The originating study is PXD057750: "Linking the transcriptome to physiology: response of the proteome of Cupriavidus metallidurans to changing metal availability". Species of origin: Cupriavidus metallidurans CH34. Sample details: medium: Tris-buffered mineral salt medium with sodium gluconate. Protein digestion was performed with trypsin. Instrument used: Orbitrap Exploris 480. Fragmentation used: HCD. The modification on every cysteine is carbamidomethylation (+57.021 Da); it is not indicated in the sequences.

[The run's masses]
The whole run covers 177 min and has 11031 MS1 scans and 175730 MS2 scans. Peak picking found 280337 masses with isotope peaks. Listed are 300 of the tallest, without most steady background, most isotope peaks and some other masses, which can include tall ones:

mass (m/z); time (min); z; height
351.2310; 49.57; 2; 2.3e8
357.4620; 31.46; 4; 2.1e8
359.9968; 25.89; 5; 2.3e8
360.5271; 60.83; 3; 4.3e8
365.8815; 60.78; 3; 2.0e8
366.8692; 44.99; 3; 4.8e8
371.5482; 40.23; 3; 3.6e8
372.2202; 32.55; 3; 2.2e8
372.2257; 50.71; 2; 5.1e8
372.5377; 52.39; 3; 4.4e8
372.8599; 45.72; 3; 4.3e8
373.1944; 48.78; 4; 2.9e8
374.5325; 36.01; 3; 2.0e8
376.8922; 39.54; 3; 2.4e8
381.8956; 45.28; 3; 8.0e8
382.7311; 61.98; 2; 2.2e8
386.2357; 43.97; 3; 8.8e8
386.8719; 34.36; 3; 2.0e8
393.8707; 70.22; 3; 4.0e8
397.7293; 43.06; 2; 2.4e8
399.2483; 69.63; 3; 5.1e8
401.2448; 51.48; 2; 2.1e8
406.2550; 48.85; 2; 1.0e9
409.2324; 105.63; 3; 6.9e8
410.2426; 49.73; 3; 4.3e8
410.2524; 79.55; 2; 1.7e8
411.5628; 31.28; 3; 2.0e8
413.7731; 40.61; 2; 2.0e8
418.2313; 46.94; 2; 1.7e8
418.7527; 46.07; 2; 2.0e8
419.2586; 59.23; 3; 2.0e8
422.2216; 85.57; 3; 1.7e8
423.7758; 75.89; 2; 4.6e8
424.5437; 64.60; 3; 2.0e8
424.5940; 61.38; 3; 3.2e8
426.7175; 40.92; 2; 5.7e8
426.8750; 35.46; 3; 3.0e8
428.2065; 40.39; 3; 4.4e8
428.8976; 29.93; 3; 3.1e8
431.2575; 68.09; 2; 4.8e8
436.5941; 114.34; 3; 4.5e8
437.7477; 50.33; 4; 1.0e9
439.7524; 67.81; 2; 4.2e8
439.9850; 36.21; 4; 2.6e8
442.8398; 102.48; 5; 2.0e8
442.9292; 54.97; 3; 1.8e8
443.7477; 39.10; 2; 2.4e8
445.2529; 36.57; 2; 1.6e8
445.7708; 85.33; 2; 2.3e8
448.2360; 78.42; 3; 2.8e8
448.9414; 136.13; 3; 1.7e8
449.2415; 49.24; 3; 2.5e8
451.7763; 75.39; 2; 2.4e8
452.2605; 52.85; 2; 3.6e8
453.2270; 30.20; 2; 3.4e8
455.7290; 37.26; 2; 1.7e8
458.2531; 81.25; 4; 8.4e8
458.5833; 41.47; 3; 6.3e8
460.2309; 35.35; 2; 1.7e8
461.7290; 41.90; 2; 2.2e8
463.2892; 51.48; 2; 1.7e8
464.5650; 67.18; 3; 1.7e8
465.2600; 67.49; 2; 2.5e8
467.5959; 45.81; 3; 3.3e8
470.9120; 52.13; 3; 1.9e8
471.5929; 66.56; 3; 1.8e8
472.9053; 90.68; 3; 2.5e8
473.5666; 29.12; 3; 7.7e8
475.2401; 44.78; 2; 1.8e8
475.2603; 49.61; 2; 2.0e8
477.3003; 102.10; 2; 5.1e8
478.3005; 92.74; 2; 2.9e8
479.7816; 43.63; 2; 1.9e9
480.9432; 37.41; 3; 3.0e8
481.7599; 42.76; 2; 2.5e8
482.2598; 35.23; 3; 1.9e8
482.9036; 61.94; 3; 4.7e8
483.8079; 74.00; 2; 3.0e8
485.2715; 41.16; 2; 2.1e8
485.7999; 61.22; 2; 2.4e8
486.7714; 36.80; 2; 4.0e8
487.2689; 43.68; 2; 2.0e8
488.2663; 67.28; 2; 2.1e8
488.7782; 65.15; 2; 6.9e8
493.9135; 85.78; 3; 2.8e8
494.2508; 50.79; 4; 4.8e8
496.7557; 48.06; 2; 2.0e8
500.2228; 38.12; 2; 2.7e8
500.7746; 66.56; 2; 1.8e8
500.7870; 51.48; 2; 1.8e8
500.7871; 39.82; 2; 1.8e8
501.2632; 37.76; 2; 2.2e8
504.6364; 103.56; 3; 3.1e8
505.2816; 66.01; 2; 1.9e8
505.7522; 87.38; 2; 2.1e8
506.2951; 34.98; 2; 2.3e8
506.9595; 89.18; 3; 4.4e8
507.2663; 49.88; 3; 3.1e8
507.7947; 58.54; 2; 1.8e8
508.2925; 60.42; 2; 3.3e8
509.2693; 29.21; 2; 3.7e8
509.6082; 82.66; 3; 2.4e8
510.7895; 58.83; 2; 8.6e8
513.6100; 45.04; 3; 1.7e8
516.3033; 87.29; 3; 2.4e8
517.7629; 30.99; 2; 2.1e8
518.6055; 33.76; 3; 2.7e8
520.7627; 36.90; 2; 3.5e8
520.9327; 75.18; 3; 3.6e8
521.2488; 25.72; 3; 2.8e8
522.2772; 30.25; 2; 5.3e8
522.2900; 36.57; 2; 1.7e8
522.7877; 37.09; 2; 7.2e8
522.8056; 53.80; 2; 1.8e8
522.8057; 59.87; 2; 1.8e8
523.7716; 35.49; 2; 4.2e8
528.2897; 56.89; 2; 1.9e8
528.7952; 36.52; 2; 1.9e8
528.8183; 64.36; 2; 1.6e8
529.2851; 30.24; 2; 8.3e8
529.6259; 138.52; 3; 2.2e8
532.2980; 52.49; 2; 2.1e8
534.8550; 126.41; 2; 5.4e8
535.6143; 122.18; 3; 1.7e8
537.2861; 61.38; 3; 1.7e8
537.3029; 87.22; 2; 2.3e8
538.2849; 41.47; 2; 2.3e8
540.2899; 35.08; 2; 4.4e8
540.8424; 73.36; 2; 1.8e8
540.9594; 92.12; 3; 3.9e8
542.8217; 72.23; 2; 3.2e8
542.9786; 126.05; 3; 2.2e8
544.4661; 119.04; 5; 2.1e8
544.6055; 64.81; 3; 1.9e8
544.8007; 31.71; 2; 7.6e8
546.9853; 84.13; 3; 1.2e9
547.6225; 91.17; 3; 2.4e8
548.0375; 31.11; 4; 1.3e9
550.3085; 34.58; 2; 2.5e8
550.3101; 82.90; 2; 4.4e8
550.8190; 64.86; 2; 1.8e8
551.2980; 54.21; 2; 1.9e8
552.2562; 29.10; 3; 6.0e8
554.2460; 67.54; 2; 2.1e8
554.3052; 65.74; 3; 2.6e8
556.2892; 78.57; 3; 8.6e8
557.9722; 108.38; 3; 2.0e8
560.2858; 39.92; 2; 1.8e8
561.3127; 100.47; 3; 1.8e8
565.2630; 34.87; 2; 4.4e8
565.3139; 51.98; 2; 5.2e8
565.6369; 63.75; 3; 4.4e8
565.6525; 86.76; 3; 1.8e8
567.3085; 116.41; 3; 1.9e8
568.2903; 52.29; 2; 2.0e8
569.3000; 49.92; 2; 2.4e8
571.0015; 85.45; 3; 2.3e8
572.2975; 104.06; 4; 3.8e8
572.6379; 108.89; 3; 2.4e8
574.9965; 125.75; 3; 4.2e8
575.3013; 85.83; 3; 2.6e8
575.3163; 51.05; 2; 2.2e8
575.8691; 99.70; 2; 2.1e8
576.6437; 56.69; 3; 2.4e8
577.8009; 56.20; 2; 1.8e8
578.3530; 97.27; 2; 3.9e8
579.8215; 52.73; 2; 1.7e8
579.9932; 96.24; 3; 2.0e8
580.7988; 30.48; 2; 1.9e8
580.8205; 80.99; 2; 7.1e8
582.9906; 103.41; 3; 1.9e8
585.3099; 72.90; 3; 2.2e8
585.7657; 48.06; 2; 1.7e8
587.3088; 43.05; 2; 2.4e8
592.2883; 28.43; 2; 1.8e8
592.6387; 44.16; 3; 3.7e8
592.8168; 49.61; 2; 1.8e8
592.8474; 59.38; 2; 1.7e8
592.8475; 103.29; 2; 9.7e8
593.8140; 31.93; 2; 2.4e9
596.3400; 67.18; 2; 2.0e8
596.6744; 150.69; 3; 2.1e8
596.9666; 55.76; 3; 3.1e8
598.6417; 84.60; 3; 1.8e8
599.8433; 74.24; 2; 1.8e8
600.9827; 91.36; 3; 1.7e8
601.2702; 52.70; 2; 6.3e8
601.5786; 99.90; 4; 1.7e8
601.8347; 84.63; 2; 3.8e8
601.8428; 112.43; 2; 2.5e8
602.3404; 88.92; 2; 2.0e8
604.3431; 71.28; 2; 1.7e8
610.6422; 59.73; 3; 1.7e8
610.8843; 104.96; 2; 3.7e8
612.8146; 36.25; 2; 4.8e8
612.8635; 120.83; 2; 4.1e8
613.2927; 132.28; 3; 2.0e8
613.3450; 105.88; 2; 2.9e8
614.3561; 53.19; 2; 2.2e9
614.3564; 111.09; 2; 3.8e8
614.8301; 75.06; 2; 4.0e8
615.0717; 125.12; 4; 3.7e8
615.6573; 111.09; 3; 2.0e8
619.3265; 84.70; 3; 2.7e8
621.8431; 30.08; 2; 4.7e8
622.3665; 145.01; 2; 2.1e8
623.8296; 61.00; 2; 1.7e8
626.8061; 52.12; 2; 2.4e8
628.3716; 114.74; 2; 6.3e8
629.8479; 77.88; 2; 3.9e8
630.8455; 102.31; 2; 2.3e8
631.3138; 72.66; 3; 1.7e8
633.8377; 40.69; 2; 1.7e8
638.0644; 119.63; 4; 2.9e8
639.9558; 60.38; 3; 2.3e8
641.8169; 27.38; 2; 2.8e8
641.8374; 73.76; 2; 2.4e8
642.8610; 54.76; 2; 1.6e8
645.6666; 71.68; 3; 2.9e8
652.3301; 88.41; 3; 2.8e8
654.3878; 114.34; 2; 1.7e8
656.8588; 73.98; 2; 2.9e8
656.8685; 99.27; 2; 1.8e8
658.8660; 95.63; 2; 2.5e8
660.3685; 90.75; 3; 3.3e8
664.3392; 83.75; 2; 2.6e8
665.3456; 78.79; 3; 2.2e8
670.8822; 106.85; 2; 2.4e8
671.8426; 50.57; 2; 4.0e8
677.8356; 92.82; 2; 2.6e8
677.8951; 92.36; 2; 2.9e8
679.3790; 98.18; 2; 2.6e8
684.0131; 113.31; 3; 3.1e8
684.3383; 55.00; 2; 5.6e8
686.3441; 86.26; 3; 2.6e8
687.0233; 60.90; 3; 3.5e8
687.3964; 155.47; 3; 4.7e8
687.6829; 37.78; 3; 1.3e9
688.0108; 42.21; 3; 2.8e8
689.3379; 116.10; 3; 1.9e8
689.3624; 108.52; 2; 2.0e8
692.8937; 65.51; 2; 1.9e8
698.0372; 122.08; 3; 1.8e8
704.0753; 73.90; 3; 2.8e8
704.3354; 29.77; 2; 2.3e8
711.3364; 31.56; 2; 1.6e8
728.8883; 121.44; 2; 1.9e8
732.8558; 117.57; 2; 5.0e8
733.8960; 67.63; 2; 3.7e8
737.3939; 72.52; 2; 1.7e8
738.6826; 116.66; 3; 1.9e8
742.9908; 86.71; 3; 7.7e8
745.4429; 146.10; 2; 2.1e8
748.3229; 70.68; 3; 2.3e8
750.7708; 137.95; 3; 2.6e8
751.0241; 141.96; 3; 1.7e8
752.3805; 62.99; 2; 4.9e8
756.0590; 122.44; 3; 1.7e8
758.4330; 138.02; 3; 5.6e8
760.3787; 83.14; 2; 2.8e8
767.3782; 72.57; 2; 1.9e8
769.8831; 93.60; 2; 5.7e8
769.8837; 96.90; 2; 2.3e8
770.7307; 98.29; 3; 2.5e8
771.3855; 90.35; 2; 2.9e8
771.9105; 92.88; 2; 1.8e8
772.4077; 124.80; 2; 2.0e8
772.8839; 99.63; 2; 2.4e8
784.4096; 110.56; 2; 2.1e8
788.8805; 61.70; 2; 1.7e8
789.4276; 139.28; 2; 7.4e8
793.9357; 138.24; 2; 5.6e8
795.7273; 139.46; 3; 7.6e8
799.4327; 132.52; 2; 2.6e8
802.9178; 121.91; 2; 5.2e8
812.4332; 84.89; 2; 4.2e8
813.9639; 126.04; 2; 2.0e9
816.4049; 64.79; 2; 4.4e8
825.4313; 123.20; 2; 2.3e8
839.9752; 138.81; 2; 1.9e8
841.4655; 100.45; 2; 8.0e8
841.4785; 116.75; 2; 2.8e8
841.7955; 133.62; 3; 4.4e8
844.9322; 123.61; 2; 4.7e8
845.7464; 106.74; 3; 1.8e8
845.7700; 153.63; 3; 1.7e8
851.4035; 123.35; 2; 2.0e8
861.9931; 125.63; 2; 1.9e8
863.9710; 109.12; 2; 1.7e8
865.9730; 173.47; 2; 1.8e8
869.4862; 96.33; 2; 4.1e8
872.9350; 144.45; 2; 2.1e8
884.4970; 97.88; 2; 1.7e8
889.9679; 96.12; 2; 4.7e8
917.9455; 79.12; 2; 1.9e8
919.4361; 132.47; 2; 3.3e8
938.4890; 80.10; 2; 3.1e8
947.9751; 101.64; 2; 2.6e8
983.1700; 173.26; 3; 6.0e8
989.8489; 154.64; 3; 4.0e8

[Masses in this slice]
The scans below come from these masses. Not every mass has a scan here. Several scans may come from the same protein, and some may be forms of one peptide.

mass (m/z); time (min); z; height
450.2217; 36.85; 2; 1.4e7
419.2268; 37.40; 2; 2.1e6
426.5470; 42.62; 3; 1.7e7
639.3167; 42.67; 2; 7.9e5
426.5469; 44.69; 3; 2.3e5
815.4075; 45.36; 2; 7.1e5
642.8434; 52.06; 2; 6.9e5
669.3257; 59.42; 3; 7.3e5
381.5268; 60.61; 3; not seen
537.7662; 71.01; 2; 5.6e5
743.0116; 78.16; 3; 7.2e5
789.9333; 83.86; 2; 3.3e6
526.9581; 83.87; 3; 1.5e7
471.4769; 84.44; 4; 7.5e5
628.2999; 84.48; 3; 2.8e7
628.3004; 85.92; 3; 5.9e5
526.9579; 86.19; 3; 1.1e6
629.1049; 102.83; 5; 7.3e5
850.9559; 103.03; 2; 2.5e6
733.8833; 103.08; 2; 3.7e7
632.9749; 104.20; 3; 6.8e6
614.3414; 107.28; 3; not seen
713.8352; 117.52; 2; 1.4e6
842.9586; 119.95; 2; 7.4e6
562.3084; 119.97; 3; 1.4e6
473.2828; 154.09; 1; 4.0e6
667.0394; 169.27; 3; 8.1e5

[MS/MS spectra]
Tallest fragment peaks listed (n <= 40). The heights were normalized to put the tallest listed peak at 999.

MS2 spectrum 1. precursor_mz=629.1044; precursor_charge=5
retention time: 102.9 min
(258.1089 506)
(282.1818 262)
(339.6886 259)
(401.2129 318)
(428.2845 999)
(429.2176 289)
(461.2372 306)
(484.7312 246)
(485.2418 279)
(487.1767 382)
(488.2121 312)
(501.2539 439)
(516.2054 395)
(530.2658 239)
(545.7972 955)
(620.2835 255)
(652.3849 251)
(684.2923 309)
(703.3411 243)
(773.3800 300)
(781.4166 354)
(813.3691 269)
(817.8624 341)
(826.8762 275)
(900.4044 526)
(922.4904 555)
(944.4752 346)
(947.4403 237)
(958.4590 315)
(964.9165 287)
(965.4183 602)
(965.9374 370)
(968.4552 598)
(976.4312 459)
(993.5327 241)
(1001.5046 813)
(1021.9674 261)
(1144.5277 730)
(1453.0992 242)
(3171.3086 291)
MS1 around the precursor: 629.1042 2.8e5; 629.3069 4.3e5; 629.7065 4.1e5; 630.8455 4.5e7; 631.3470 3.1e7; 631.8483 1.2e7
Peak labels:
- 282.1818: int. PAI
- 428.2845: y4
- 484.7312: b8^2+
- 501.2539: y9^2+
- 652.3849: y6
- 703.3411: b11-NH3^2+
- 781.4166: y7
- 817.8624: b13-H2O^2+
- 826.8762: b13^2+
- 900.4044: b14^2+
- 944.4752: y8
- 964.9165: b15^2+
- 965.4183: b15^2+ isotope
- 968.4552: b8
- 1001.5046: y9
Best candidate: HRPDSIFDYKYDDFELVGYESHPAIK
Chance of being right: 0.90
Alternatives: none close

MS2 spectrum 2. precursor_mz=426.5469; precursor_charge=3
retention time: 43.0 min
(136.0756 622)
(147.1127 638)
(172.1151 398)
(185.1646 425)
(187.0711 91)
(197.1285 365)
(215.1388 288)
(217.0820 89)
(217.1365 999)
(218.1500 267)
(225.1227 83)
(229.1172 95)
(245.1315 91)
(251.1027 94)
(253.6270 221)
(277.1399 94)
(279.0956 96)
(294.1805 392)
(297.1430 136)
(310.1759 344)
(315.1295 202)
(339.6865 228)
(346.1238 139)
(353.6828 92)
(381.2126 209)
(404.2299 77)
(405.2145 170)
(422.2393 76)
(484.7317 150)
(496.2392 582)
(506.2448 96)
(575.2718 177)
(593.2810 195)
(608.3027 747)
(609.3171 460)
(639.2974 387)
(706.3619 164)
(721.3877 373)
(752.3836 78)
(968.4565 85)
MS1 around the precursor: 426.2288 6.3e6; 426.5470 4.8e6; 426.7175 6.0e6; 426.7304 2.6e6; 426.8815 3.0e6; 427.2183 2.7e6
Peak labels:
- 136.0756: immonium Y
- 147.1127: y1
- 253.6270: b4^2+
- 277.1399: b2-NH3
- 297.1430: b5^2+
- 310.1759: y2
- 353.6828: b6^2+
- 484.7317: b8^2+
- 506.2448: b4
- 575.2718: b5-H2O
- 593.2810: b5
- 706.3619: b6
- 968.4565: b8
Best candidate: HRPDSIFDYK
Chance of being right: 0.99
Alternatives: none close

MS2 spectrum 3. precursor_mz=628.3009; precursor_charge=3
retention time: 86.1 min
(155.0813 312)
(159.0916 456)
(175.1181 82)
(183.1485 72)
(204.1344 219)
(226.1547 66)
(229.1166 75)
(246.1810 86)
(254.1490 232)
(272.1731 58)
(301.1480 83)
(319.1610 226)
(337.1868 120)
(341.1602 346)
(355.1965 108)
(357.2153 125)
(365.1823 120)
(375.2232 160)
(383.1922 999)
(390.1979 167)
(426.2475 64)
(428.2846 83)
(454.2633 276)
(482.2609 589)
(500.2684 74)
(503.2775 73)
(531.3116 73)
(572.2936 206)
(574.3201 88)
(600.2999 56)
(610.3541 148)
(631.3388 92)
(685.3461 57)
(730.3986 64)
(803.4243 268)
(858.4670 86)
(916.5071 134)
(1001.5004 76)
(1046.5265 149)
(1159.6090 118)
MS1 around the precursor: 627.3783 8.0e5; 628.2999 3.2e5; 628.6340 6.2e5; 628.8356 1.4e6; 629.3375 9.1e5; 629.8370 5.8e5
Peak labels:
- 428.2846: y4
- 1001.5004: y9
Best candidate: YDDFELVGYESHPAIK
Chance of being right: 0.60
Alternatives: none close

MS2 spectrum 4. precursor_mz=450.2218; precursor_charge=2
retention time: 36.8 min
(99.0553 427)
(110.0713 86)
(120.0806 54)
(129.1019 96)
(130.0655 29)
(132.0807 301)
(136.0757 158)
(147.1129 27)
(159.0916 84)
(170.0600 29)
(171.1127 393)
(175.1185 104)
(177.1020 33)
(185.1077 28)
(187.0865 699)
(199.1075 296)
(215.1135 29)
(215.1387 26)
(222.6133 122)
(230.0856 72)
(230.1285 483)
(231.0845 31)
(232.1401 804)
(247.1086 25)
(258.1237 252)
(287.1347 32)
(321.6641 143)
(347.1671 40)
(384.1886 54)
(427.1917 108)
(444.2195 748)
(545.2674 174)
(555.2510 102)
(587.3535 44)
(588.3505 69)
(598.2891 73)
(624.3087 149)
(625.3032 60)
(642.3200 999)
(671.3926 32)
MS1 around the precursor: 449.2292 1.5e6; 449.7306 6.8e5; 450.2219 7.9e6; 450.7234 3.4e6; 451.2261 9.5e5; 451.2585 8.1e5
Peak labels:
- 159.0916: immonium W
- 171.1127: int. PT-CO
- 175.1185: y1
- 199.1075: int. PT
- 215.1135: y2-NH3
- 222.6133: y4^2+
- 230.1285: a2
- 232.1401: y2
- 258.1237: b2
- 321.6641: y6^2+
- 347.1671: y3
- 427.1917: y4-NH3
- 444.2195: y4
- 545.2674: y5
- 624.3087: y6-H2O
- 642.3200: y6
Best candidate: AWPTPDGR
Chance of being right: 0.99
Alternatives: none close

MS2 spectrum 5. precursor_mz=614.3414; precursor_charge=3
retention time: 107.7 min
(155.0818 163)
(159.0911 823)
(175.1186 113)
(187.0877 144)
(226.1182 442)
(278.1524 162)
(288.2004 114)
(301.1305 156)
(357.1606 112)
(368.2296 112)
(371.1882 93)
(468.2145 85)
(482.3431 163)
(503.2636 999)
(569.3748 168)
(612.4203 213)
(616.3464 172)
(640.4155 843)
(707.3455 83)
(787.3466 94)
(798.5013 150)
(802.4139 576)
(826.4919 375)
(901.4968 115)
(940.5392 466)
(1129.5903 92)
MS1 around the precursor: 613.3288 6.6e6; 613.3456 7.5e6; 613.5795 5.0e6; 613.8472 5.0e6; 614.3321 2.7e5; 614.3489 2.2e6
Peak labels:
- 159.0911: immonium W
- 226.1182: int. PQ
- 278.1524: y2
- 301.1305: int. WN
- 357.1606: int. PQM
- 482.3431: b4
- 503.2636: y4
- 569.3748: b5
- 612.4203: a6
- 616.3464: y5
- 640.4155: b6
- 798.5013: a7
- 802.4139: y7
- 826.4919: b7
- 940.5392: b8
Best candidate: RLIVSAWNVGEIPQMK
Chance of being right: 0.99
Alternatives: none close

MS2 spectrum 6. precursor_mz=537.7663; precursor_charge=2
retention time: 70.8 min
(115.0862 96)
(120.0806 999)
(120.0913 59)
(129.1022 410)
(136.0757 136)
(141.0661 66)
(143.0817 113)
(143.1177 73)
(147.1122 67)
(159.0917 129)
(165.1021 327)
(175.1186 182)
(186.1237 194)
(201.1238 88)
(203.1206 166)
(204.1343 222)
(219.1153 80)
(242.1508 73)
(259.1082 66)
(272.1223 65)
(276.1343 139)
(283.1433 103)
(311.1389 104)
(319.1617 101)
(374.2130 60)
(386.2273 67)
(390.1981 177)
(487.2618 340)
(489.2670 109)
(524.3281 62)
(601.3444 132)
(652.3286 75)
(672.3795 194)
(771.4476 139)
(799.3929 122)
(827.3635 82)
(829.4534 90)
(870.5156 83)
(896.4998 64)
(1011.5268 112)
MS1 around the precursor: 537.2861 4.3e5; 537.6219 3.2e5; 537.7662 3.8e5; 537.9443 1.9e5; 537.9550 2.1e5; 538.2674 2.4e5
Peak labels:
- 120.0806: immonium F
- 129.1022: y1-H2O
- 136.0757: immonium Y
- 147.1122: y1
- 186.1237: y2-H2O
- 204.1343: y2
- 259.1082: b2-NH3
- 276.1343: b2
- 319.1617: y3
- 390.1981: y4
- 489.2670: y5
- 652.3286: y6
- 799.3929: y7
Best candidate: FQFYVADGK
Chance of being right: 0.99
Alternatives: none close

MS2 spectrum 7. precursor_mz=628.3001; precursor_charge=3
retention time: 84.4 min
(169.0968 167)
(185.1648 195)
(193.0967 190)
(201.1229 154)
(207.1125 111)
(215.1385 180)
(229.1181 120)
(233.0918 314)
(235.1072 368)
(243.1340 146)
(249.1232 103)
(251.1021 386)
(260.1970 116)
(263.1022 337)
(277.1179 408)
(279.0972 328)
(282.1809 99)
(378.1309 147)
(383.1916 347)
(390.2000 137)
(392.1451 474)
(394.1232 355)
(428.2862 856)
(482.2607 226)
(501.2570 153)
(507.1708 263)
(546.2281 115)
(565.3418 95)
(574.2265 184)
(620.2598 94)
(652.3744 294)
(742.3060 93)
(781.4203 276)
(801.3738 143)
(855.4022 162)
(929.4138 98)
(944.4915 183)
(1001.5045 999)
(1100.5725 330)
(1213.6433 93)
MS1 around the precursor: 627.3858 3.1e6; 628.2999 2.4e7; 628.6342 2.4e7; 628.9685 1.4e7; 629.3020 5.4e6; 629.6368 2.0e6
Compared with scan 1, this peptide measures about 1258.61 Da lighter. The peaks in common include scan 1's y4, y6, y7, y8, y9 and y9^2+.
Peak labels:
- 169.0968: int. PA
- 215.1385: int. EL-CO
- 235.1072: int. DF-CO
- 243.1340: int. EL
- 249.1232: int. FE-CO
- 251.1021: a2
- 260.1970: y2
- 263.1022: int. DF
- 277.1179: int. FE
- 279.0972: b2
- 282.1809: int. PAI
- 378.1309: int. DDF
- 390.2000: int. FEL
- 392.1451: int. DFE
- 394.1232: b3
- 428.2862: y4
- 501.2570: y9^2+
- 507.1708: int. DDFE
- 565.3418: y5
- 652.3744: y6
- 781.4203: y7
- 944.4915: y8
- 1001.5045: y9
- 1100.5725: y10
- 1213.6433: y11
Best candidate: YDDFELVGYESHPAIK
Chance of being right: 0.99
Alternatives: none close

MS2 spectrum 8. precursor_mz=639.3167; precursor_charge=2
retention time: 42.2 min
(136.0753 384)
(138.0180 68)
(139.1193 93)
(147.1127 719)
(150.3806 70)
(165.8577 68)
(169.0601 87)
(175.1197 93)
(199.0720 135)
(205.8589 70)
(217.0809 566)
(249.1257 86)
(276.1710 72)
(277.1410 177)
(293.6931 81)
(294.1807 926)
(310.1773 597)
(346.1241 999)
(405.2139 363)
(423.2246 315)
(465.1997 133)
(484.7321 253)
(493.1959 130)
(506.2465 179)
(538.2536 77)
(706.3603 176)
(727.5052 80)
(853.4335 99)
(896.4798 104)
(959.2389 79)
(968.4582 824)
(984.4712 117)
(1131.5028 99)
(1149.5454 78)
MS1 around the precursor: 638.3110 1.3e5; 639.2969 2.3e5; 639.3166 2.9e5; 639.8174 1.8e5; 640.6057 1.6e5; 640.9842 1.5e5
Same neutral mass as scan 2, in a different charge state. The peaks in common include scan 2's b4, b6, b8, b8^2+, y1 and y2.
Peak labels:
- 136.0753: immonium Y
- 147.1127: y1
- 277.1410: b2-NH3
- 310.1773: y2
- 484.7321: b8^2+
- 506.2465: b4
- 706.3603: b6
- 853.4335: b7
- 968.4582: b8
- 984.4712: y8
- 1131.5028: b9
Best candidate: HRPDSIFDYK
Chance of being right: 0.99
Alternatives: none close

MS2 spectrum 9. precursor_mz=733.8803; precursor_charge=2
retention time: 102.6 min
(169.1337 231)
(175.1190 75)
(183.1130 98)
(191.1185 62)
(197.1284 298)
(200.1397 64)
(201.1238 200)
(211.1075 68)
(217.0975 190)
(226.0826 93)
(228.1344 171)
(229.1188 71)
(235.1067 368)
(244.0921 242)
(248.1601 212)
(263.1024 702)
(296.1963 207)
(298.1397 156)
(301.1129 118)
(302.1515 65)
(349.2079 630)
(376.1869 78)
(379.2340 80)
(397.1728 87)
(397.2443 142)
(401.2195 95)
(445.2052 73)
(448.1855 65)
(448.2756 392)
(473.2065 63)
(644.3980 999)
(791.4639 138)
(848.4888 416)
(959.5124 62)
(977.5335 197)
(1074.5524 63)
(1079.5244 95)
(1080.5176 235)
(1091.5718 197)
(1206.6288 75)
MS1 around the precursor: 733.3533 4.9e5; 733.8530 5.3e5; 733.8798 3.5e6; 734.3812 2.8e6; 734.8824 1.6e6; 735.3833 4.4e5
Peak labels:
- 169.1337: int. PV-CO
- 183.1130: int. VT-H2O
- 197.1284: int. PV
- 200.1397: int. LN-CO
- 201.1238: int. VT
- 226.0826: int. NE-H2O
- 228.1344: int. LN
- 229.1188: int. DL
- 235.1067: a2
- 244.0921: int. NE
- 248.1601: y2
- 263.1024: b2
- 296.1963: int. PVV
- 301.1129: int. NEG
- 302.1515: int. GFP
- 349.2079: y3
- 376.1869: b3
- 397.2443: int. PVVT
- 401.2195: int. GFPV
- 448.1855: int. NEGF
- 448.2756: y4
- 473.2065: b4-NH3
- 644.3980: y6
- 791.4639: y7
- 848.4888: y8
- 959.5124: y9-H2O
- 977.5335: y9
- 1074.5524: y10-NH3
- 1091.5718: y10
Best candidate: FDLNEGFPVVTTK
Chance of being right: 0.99
Alternatives: none close

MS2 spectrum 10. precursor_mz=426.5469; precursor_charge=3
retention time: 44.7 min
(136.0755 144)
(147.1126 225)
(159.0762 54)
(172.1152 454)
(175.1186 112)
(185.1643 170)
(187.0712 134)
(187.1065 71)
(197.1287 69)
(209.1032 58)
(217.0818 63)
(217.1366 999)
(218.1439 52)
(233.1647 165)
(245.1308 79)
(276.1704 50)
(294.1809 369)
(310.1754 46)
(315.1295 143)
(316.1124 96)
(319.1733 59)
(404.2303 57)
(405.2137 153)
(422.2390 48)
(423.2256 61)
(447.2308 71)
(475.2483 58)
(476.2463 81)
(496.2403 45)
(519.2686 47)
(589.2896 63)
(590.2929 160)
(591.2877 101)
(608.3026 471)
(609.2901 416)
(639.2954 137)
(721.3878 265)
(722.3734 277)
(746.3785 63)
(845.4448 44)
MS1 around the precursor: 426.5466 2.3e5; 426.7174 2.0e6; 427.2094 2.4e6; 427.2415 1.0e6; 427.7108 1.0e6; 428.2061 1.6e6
Peak labels:
- 136.0755: immonium Y
- 147.1126: y1
- 187.1065: b3-H2O^2+
- 310.1754: y2
Best candidate: HRPDSIFDYK
Chance of being right: 0.60
Alternatives: none close
Likely interfering peptide: ILAHVDALQSGR [z=3] - y1 175.1186, y3 319.1733, y4 447.2308, y7 746.3785, y8 845.4448

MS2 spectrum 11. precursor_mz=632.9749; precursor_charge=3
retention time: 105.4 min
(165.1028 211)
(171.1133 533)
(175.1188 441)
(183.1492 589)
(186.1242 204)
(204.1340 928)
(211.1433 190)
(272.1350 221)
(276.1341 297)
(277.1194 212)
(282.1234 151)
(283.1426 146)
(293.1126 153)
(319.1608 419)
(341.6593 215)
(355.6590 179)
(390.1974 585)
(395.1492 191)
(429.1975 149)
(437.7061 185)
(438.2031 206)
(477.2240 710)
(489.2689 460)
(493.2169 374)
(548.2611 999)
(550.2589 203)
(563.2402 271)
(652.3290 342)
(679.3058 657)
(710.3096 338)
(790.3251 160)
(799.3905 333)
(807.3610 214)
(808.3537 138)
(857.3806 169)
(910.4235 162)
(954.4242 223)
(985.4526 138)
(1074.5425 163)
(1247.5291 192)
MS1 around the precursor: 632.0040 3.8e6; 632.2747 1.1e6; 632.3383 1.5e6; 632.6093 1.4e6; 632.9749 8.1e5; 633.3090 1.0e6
Compared with scan 6, the neutral mass is about 822.38 Da heavier. Shared peaks include scan 6's y2, y3, y4, y5, y6 and y7.
Peak labels:
- 183.1492: a2
- 186.1242: y2-H2O
- 204.1340: y2
- 211.1433: b2
- 319.1608: y3
- 390.1974: y4
- 395.1492: int. PCH
- 489.2689: y5
- 563.2402: int. PPCHA
- 652.3290: y6
- 710.3096: int. PPCHAF
- 799.3905: y7
- 910.4235: y8-NH3
Best candidate: LPPCHAFFQFYVADGK
Chance of being right: 0.99
Alternatives: none close
Likely interfering peptide: AVSDFEYEFQMAGMNR [z=3] - b2 171.1133, y1 175.1188, y4 477.2240, y5 548.2611, y7 807.3610, y8 954.4242

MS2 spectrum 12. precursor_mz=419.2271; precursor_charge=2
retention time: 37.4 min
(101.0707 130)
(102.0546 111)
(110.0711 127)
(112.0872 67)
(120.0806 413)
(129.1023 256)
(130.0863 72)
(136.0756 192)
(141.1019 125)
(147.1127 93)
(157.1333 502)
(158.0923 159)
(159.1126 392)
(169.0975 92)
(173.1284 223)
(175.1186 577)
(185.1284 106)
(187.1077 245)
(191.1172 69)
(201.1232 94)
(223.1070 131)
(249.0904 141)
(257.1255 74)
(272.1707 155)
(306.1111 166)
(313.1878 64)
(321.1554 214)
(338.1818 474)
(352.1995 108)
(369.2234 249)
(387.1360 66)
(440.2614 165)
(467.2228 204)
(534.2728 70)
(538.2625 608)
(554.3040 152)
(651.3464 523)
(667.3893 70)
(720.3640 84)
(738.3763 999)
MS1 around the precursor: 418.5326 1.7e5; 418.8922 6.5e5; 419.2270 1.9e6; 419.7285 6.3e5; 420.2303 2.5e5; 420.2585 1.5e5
Peak labels:
- 102.0546: immonium E
- 112.0872: immonium R-NH3
- 136.0756: immonium Y
- 157.1333: int. LA-CO
- 158.0923: y1-NH3
- 159.1126: a2
- 169.0975: b2-H2O
- 173.1284: int. SL-CO
- 175.1186: y1
- 185.1284: int. LA
- 187.1077: b2
- 201.1232: int. SL
- 321.1554: y2-NH3
- 338.1818: y2
- 467.2228: y3
- 538.2625: y4
- 651.3464: y5
- 720.3640: y6-H2O
- 738.3763: y6
Best candidate: VSLAEYR
Chance of being right: 0.99
Alternatives: none close

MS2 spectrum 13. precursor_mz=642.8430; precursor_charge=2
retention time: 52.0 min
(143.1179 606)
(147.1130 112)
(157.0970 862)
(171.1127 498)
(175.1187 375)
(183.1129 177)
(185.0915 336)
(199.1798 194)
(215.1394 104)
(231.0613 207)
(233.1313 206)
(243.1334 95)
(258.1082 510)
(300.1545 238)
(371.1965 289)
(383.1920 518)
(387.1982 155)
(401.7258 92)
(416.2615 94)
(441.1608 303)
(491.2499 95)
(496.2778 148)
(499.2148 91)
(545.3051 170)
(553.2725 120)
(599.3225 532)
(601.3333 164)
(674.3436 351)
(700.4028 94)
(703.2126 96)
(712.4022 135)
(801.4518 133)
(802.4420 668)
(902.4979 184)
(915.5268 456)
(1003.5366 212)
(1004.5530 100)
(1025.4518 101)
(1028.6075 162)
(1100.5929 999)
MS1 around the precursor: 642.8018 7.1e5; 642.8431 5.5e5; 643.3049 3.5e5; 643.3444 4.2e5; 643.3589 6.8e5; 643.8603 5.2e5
Peak labels:
- 157.0970: a2
- 175.1187: y1
- 185.0915: b2
- 215.1394: int. TL
- 300.1545: int. PTT
- 383.1920: b4
- 387.1982: y3
- 599.3225: y11^2+
- 601.3333: y5
- 700.4028: y6
- 801.4518: y7
- 902.4979: y8
- 1003.5366: y9
- 1100.5929: y10
Best candidate: SPPTTTVTLPDR
Chance of being right: 0.99
Alternatives: none close

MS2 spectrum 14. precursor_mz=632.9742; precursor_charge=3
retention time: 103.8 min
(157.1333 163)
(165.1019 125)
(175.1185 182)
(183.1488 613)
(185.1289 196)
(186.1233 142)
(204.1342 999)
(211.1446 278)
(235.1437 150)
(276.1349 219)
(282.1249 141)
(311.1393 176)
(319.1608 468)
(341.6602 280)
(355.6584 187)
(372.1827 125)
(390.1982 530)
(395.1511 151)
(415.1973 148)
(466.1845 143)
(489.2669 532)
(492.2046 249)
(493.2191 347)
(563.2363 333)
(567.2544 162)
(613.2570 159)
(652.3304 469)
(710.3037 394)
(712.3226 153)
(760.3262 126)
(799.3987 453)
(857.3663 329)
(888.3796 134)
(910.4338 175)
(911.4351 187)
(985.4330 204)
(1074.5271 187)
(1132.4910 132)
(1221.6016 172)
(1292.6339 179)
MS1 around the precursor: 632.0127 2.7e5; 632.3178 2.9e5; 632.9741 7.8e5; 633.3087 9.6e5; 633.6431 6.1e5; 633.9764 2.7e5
The same precursor as scan 11, but 2 min earlier. Recurring here: that scan's b2, y2, y3, y4, y5, y6 and y7.
Peak labels:
- 183.1488: a2
- 186.1233: y2-H2O
- 204.1342: y2
- 211.1446: b2
- 276.1349: int. FQ
- 311.1393: int. FY
- 319.1608: y3
- 390.1982: y4
- 395.1511: int. PCH
- 466.1845: int. PCHA
- 489.2669: y5
- 492.2046: int. PPCH
- 563.2363: int. PPCHA
- 613.2570: int. PCHAF
- 652.3304: y6
- 710.3037: int. PPCHAF
- 760.3262: int. PCHAFF
- 799.3987: y7
- 910.4338: y8-NH3
- 911.4351: y8-NH3 isotope
- 1074.5271: y9
- 1221.6016: y10
- 1292.6339: y11
Best candidate: LPPCHAFFQFYVADGK
Chance of being right: 0.99
Alternatives: none close

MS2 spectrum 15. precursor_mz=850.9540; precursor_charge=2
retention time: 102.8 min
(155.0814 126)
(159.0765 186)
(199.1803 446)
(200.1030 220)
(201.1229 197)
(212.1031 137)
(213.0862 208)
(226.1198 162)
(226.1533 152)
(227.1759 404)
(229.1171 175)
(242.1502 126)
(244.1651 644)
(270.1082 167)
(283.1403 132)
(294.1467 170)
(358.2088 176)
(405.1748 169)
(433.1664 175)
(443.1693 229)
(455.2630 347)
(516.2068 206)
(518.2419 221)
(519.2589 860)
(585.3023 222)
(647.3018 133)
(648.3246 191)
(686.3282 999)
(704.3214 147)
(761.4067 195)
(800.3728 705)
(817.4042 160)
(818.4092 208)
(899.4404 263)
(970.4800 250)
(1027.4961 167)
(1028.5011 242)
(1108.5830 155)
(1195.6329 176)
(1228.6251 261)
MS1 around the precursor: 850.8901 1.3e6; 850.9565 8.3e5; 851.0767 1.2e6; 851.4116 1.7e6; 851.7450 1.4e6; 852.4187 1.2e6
Peak labels:
- 199.1803: a2
- 227.1759: b2
- 294.1467: y2
- 405.1748: y3-NH3
- 455.2630: y4-CH4SO
- 519.2589: y4
- 818.4092: y7
Best candidate: LIVSAWNVGEIPQM[+15.9949]K
Chance of being right: 0.90
Alternatives: none close
Likely interfering peptide: AAPDGYTIGISTVSTM[+15.9949]AVNPACNPK [z=3] - y2 244.1651, y3 358.2088, y4 518.2419, y6 686.3282, y7 800.3728, y8 899.4404, y9 970.4800

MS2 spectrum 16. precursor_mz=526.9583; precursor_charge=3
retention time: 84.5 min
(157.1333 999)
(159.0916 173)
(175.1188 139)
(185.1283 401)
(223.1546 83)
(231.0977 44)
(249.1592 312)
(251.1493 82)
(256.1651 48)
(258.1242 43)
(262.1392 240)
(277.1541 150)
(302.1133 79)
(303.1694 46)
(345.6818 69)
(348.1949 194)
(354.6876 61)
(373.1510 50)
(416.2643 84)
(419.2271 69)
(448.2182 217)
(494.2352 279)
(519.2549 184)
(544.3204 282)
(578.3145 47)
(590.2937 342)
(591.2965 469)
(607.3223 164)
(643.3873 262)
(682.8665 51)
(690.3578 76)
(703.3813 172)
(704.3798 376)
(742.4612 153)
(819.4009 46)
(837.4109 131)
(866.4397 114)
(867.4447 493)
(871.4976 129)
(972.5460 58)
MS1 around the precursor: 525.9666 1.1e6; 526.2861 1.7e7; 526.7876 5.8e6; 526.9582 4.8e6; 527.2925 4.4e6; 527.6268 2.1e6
Peak labels:
- 175.1188: y1
- 223.1546: a2
- 251.1493: b2
- 345.6818: b6-H2O^2+
- 354.6876: b6^2+
- 416.2643: y3
- 494.2352: b4
- 544.3204: y4
- 590.2937: b5-NH3
- 607.3223: b5
- 643.3873: y5
- 690.3578: b6-H2O
- 742.4612: y6
- 819.4009: b7-H2O
- 837.4109: b7
- 871.4976: y7
- 972.5460: y8
Best candidate: HIDQITEVVQQIR
Chance of being right: 0.99
Alternatives: none close
Likely interfering peptide: ALYLAAWDK [z=2] - b2 185.1283, y2 262.1392, y3 448.2182, y4 519.2549, y6 703.3813, y7 866.4397

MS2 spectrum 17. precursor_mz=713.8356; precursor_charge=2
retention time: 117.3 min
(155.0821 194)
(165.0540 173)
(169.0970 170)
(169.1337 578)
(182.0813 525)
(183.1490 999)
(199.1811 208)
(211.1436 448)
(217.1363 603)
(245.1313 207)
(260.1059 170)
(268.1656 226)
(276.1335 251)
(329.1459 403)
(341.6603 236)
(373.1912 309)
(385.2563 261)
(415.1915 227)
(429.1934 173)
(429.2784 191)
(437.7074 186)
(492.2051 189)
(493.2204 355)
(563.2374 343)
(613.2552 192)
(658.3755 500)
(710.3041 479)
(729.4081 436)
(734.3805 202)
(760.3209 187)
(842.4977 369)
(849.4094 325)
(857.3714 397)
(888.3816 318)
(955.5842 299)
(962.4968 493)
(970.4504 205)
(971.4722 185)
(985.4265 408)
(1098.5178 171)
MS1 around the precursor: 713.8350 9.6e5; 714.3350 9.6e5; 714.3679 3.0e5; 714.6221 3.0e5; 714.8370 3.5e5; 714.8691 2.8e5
Compared with scan 14, this peptide measures about 470.24 Da lighter. The peaks in common include that scan's b2. Moved by the same mass: that scan's y6 to 182.0813 (y1 here), y7 to 329.1459 (y2 here).
Peak labels:
- 182.0813: y1
- 183.1490: a2
- 211.1436: b2
- 329.1459: y2
- 492.2051: int. PPCH
- 563.2374: int. PPCHA
- 613.2552: int. PCHAF
- 710.3041: int. PPCHAF
- 760.3209: int. PCHAFF
- 970.4504: b8
- 1098.5178: b9
Best candidate: LPPCHAFFQFY
Chance of being right: 0.65
Alternatives: none close

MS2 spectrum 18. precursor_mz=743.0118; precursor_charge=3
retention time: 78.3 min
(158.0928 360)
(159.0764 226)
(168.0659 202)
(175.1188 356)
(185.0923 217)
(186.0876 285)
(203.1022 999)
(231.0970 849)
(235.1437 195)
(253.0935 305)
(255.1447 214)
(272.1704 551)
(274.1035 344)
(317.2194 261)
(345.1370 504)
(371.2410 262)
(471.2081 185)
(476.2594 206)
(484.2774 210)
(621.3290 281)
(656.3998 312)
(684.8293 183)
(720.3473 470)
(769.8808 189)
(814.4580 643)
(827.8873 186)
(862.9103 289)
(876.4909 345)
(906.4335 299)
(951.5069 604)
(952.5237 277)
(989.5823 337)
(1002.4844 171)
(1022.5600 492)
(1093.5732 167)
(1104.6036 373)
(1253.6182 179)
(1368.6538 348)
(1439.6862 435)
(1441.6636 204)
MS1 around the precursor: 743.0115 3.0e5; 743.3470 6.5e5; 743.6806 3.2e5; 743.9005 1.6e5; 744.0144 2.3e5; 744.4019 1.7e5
Peak labels:
- 158.0928: y1-NH3
- 159.0764: int. AS
- 175.1188: y1
- 186.0876: int. NA
- 203.1022: a2
- 231.0970: b2
- 255.1447: y2-NH3
- 272.1704: y2
- 274.1035: int. SAD
- 345.1370: b3
- 371.2410: y3
- 476.2594: y8^2+
- 656.3998: y5
- 684.8293: y12^2+
- 720.3473: y13^2+
- 769.8808: y14^2+
- 814.4580: y7
- 862.9103: y16^2+
- 906.4335: y17^2+
- 951.5069: y8
- 1022.5600: y9
- 1093.5732: y10
- 1253.6182: y11
- 1368.6538: y12
- 1439.6862: y13
Best candidate: TENASADVADCAAHASWVVPR
Chance of being right: 0.99
Alternatives: none close

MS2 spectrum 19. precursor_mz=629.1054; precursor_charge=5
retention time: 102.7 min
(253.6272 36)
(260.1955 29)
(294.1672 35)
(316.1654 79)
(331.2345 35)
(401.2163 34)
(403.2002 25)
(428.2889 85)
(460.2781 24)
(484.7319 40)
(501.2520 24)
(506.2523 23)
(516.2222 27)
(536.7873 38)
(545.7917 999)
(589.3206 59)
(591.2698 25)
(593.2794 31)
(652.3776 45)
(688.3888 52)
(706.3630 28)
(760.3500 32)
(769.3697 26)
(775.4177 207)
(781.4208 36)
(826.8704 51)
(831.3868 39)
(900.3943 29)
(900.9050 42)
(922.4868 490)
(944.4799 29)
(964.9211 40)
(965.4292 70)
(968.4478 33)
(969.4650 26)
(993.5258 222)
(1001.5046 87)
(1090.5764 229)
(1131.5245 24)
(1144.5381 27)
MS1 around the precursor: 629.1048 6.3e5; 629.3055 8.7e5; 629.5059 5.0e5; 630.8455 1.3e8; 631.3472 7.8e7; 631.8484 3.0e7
Same precursor as scan 1 and at about the same time. Shared peaks include scan 1's b14^2+, b15^2+, y4, y6, y7, y8, y9 and y9^2+.
Peak labels:
- 253.6272: b4^2+
- 260.1955: y2
- 294.1672: b2
- 331.2345: y3
- 428.2889: y4
- 484.7319: b8^2+
- 501.2520: y9^2+
- 506.2523: b4
- 593.2794: b5
- 652.3776: y6
- 706.3630: b6
- 760.3500: b12-H2O^2+
- 781.4208: y7
- 826.8704: b13^2+
- 900.3943: b14^2+
- 944.4799: y8
- 964.9211: b15^2+
- 965.4292: b15^2+ isotope
- 968.4478: b8
- 1001.5046: y9
- 1131.5245: b9
Best candidate: HRPDSIFDYKYDDFELVGYESHPAIK
Chance of being right: 0.99
Alternatives: none close

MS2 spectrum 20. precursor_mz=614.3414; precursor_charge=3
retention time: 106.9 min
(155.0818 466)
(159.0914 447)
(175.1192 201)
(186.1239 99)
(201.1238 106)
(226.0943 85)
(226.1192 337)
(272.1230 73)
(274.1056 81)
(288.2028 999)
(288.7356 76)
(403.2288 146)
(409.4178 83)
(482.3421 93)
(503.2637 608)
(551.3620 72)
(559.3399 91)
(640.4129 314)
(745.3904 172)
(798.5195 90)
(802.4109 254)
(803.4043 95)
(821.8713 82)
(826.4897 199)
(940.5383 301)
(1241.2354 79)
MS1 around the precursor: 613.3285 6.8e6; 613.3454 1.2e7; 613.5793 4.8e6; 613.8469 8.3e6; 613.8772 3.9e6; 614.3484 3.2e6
The same precursor as scan 5. Shared peaks include that scan's b4, b6, b7, b8, y4 and y7.
Peak labels:
- 159.0914: immonium W
- 226.1192: int. PQ
- 482.3421: b4
- 503.2637: y4
- 551.3620: b5-H2O
- 640.4129: b6
- 745.3904: y6
- 802.4109: y7
- 826.4897: b7
- 940.5383: b8
Best candidate: RLIVSAWNVGEIPQMK
Chance of being right: 0.90
Alternatives: none close

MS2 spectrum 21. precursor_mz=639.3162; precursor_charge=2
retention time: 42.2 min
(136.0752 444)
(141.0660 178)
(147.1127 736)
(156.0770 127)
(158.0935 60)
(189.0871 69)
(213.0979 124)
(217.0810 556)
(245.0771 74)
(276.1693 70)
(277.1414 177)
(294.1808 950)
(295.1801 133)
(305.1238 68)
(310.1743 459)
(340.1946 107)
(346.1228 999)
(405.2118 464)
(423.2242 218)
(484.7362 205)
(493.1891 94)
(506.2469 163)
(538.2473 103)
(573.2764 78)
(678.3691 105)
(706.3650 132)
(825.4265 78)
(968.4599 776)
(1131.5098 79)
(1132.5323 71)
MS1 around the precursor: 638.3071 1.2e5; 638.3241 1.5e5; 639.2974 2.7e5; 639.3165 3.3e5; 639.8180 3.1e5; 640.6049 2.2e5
The same precursor as scan 8 and at about the same time. The peaks in common include scan 8's b4, b6, b8, b8^2+, b9, y1 and y2.
Peak labels:
- 136.0752: immonium Y
- 147.1127: y1
- 277.1414: b2-NH3
- 310.1743: y2
- 484.7362: b8^2+
- 506.2469: b4
- 678.3691: a6
- 706.3650: b6
- 968.4599: b8
- 1131.5098: b9
Best candidate: HRPDSIFDYK
Chance of being right: 0.90
Alternatives: none close

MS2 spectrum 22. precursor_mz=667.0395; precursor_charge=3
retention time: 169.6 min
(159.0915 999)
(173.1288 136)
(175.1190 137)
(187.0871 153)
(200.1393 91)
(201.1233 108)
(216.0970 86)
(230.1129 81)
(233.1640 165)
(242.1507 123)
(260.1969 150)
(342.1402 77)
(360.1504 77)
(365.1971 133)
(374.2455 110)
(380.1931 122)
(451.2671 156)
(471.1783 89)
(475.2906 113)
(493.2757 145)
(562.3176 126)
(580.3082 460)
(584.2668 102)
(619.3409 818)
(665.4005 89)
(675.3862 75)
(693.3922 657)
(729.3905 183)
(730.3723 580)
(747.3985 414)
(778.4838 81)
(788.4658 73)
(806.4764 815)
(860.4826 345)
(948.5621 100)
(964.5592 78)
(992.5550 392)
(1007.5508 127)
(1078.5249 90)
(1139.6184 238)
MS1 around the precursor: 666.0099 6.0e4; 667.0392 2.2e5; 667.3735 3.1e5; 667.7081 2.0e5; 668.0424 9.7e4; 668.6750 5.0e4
Peak labels:
- 159.0915: immonium W
- 173.1288: a2
- 201.1233: b2
- 216.0970: int. TN
- 242.1507: int. LQ
- 260.1969: y2
- 360.1504: int. GSTN
- 365.1971: y7-H2O^2+
- 380.1931: int. IHE
- 451.2671: b4
- 475.2906: y4
- 493.2757: int. IIHE
- 562.3176: y5
- 580.3082: b5
- 619.3409: y6
- 665.4005: a6
- 675.3862: b6-H2O
- 693.3922: b6
- 729.3905: y7-H2O
- 730.3723: y7-NH3
- 747.3985: y7
- 778.4838: a7
- 788.4658: b7-H2O
- 806.4764: b7
- 860.4826: y8
- 964.5592: a8
- 992.5550: b8
- 1007.5508: y9
- 1139.6184: b9
Best candidate: SIIHELLWFLQGSTNIK
Chance of being right: 0.99
Alternatives: none close

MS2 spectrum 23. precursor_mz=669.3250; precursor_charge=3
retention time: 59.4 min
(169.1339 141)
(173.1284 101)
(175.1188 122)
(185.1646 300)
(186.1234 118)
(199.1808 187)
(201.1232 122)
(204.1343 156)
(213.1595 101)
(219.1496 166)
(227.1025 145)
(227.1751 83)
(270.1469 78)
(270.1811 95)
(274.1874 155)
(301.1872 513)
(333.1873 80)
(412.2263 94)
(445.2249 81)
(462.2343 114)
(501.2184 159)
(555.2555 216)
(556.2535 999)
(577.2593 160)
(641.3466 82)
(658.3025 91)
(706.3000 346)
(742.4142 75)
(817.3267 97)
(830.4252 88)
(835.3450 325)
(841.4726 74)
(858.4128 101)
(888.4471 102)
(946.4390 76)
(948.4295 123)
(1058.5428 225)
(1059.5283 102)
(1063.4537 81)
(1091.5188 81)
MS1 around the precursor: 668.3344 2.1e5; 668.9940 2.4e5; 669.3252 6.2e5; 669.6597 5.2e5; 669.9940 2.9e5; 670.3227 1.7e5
Peak labels:
- 173.1284: a2
- 175.1188: y1
- 201.1232: b2
- 270.1469: b3-H2O
- 333.1873: y3
- 462.2343: y4
- 577.2593: y5
- 706.3000: y6
- 817.3267: y7-H2O
- 830.4252: b8
- 835.3450: y7
- 948.4295: y8
- 1058.5428: b10
- 1063.4537: y9
Best candidate: ISSIKGEDLDIEEDETGR
Chance of being right: 0.99
Alternatives: none close

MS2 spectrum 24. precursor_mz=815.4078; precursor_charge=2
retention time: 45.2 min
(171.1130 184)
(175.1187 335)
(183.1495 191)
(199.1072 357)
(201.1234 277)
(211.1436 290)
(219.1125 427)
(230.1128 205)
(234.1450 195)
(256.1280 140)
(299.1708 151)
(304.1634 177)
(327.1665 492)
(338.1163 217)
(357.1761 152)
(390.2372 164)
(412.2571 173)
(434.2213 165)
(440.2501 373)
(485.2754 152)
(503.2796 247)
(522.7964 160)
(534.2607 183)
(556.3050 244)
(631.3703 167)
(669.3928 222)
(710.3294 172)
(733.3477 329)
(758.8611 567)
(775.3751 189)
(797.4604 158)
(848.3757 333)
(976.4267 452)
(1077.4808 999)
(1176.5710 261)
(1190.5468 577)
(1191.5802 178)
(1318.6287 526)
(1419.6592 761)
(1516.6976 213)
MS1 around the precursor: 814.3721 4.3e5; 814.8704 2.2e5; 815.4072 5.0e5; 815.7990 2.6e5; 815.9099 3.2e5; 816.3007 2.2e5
Peak labels:
- 171.1130: int. PT-CO
- 175.1187: y1
- 183.1495: a2
- 199.1072: int. PT
- 211.1436: b2
- 230.1128: int. TQ
- 256.1280: int. PTG
- 304.1634: y2
- 327.1665: int. PTGA
- 412.2571: a5
- 440.2501: b5
- 534.2607: y4
- 710.3294: y13^2+
- 733.3477: y6
- 758.8611: y14^2+
- 848.3757: y7
- 976.4267: y8
- 1077.4808: y9
- 1190.5468: y10
- 1318.6287: y12
- 1419.6592: y13
- 1516.6976: y14
Best candidate: IPTGALTQDQATEER
Chance of being right: 0.99
Alternatives: none close

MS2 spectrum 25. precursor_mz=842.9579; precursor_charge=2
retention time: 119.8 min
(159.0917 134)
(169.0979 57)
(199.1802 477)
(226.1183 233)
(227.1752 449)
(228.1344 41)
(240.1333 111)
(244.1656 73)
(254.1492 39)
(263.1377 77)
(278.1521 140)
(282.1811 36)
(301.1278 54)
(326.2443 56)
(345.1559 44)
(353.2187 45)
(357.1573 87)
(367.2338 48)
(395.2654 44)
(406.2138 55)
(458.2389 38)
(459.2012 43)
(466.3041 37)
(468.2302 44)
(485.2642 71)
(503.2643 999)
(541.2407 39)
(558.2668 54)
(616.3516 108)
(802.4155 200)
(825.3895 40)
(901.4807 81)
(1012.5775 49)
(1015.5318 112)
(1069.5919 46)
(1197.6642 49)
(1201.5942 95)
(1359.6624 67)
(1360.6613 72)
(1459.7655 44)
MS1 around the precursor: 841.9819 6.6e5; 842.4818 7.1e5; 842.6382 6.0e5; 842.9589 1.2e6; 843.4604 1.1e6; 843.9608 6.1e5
Compared with scan 15, the neutral mass is about 15.99 Da lighter. The peaks in common include that scan's b2. Moved by the same mass: scan 15's y2 to 278.1521, y4 to 503.2643, y7 to 802.4155.
Peak labels:
- 159.0917: immonium W
- 199.1802: a2
- 226.1183: int. PQ
- 227.1752: b2
- 278.1521: y2
- 301.1278: int. WN
- 326.2443: b3
- 345.1559: int. SAW
- 357.1573: int. PQM
- 395.2654: b4-H2O
- 406.2138: y3
- 459.2012: int. SAWN
- 466.3041: b5-H2O
- 503.2643: y4
- 616.3516: y5
- 802.4155: y7
- 901.4807: y8
- 1015.5318: y9
- 1201.5942: y10
- 1359.6624: y12
- 1360.6613: y12 isotope
Best candidate: LIVSAWNVGEIPQMK
Chance of being right: 0.99
Alternatives: none close

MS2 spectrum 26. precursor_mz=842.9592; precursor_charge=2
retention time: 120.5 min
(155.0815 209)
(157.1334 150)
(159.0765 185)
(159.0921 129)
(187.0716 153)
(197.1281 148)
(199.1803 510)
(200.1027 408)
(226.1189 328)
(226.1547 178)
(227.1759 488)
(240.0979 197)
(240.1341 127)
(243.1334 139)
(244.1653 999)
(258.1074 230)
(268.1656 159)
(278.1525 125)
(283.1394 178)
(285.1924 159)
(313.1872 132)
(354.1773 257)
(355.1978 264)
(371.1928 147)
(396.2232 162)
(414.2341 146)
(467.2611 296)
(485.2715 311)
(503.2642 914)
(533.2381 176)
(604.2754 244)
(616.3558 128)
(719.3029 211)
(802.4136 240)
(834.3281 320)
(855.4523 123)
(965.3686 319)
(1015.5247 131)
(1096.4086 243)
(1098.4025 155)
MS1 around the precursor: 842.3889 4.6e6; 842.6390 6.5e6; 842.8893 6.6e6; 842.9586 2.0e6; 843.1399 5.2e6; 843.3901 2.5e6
Same precursor as scan 25. Shared peaks include scan 25's b2, y2, y4, y5, y7 and y9.
Peak labels:
- 159.0921: immonium W
- 199.1803: a2
- 227.1759: b2
- 278.1525: y2
- 503.2642: y4
- 616.3558: y5
- 802.4136: y7
- 1015.5247: y9
Best candidate: LIVSAWNVGEIPQMK
Chance of being right: 0.90
Alternatives: none close
Likely interfering peptide: AGALTAIEQINAAGGANGNKFEAVMMDDACEPK [z=4] - b3 200.1027, y2 244.1653, b4 313.1872, b5 414.2341, b6 485.2715, y4 533.2381, y5 604.2754, y6 719.3029, y7 834.3281, b9 855.4523, y8 965.3686, y9 1096.4086

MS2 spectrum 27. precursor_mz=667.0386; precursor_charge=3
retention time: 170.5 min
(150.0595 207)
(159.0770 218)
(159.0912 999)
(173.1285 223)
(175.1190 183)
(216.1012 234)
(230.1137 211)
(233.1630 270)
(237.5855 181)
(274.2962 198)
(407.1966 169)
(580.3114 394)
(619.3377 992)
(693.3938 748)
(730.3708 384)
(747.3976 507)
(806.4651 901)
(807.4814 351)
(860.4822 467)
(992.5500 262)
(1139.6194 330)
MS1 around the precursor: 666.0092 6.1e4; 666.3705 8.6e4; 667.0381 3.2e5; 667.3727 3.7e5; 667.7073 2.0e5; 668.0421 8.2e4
The same precursor as scan 22. The peaks in common include scan 22's b5, b6, b7, b8, b9, y6, y7 and y8.
Peak labels:
- 159.0912: immonium W
- 173.1285: a2
- 580.3114: b5
- 619.3377: y6
- 693.3938: b6
- 730.3708: y7-NH3
- 747.3976: y7
- 806.4651: b7
- 860.4822: y8
- 992.5500: b8
- 1139.6194: b9
Best candidate: SIIHELLWFLQGSTNIK
Chance of being right: 0.90
Alternatives: none close

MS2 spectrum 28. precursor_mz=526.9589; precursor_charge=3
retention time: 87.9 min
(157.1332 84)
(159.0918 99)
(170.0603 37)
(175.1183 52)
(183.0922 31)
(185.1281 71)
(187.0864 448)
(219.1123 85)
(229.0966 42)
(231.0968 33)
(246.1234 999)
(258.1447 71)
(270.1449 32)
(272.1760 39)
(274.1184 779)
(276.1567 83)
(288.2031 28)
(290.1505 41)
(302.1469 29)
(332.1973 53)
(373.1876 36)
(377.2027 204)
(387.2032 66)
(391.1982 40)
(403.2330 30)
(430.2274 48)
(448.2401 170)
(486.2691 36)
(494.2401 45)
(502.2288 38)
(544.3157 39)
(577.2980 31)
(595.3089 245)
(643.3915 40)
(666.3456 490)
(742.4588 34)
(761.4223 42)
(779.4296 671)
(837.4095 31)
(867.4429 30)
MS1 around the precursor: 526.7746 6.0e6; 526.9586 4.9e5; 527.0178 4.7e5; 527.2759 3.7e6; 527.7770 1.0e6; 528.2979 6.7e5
Same precursor as scan 16, but 3 min later. Recurring here: scan 16's b4, b7, y1, y4, y5 and y6.
Peak labels:
- 175.1183: y1
- 288.2031: y2
- 494.2401: b4
- 544.3157: y4
- 643.3915: y5
- 742.4588: y6
- 837.4095: b7
Best candidate: HIDQITEVVQQIR
Chance of being right: 0.90
Alternatives: none close
Likely interfering peptide: SWLAFATEK [z=2] - b2 274.1184, y2 276.1567, y3 377.2027, b3 387.2032, y4 448.2401, y5 595.3089, y6 666.3456, y7 779.4296

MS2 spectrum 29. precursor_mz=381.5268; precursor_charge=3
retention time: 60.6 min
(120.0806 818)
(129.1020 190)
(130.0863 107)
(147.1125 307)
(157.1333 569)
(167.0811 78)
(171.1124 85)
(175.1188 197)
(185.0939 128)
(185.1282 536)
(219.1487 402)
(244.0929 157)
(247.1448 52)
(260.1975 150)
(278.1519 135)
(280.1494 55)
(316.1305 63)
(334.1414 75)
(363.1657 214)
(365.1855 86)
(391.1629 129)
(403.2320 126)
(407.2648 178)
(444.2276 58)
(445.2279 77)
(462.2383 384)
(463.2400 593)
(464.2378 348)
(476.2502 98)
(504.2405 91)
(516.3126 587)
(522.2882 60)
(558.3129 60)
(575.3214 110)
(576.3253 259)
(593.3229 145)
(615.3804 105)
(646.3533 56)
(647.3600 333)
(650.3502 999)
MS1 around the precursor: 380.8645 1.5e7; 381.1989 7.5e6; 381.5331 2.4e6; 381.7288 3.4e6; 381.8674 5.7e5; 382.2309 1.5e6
Peak labels: no assignments
Best candidate: no reliable match

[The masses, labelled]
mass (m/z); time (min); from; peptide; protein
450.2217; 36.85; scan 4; AWPTPDGR; thyA
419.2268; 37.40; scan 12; VSLAEYR; Lipoprotein transmembrane (Q1LPR0)
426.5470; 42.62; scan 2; HRPDSIFDYK; thyA
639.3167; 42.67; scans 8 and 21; HRPDSIFDYK; thyA
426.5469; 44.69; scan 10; HRPDSIFDYK (uncertain); thyA, if the peptide is right
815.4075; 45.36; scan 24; IPTGALTQDQATEER; Lipoprotein transmembrane (Q1LPR0)
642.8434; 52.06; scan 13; SPPTTTVTLPDR; Lipoprotein transmembrane (Q1LPR0)
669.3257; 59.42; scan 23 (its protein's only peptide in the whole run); ISSIKGEDLDIEEDETGR; DUF4845 domain-containing protein (Q1LKN0) (rests on one peptide)
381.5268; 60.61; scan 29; unknown; -
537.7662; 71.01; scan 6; FQFYVADGK; thyA
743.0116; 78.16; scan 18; TENASADVADCAAHASWVVPR; Lipoprotein transmembrane (Q1LPR0)
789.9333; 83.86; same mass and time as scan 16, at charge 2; HIDQITEVVQQIR; thyA
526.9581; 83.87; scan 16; HIDQITEVVQQIR; thyA
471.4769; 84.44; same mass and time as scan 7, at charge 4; YDDFELVGYESHPAIK; thyA
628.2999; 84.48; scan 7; YDDFELVGYESHPAIK; thyA
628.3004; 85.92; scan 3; YDDFELVGYESHPAIK (uncertain); thyA, if the peptide is right
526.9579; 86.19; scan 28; HIDQITEVVQQIR; thyA
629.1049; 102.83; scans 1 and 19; HRPDSIFDYKYDDFELVGYESHPAIK; thyA
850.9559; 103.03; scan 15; LIVSAWNVGEIPQM[+15.9949]K; thyA
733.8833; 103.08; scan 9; FDLNEGFPVVTTK; thyA
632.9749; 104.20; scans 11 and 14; LPPCHAFFQFYVADGK; thyA
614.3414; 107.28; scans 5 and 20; RLIVSAWNVGEIPQMK; thyA
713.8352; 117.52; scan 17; LPPCHAFFQFY (uncertain); thyA, if the peptide is right
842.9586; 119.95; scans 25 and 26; LIVSAWNVGEIPQMK; thyA
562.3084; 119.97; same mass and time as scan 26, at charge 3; LIVSAWNVGEIPQMK; thyA
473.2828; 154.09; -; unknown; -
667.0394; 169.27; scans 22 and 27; SIIHELLWFLQGSTNIK; thyA

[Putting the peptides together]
- Scans 1, 2, 4, 5, 6, 7, 8, 9, 11, 14, 15, 16, 19, 20, 21, 22, 25, 26, 27 and 28: 11 peptides of Thymidylate synthase (thyA, Q1LK81). These scans cover residues 36-48, 54-70, 100-120, 127-158 and 234-259 of its 264 residues. Scans 3, 10 and 17 may belong here too.
- Scans 12, 13, 18 and 24: 4 peptides of Lipoprotein transmembrane (Rmet_0980, Q1LPR0). These scans cover residues 60-71, 74-80, 90-110 and 119-133 of its 250 residues.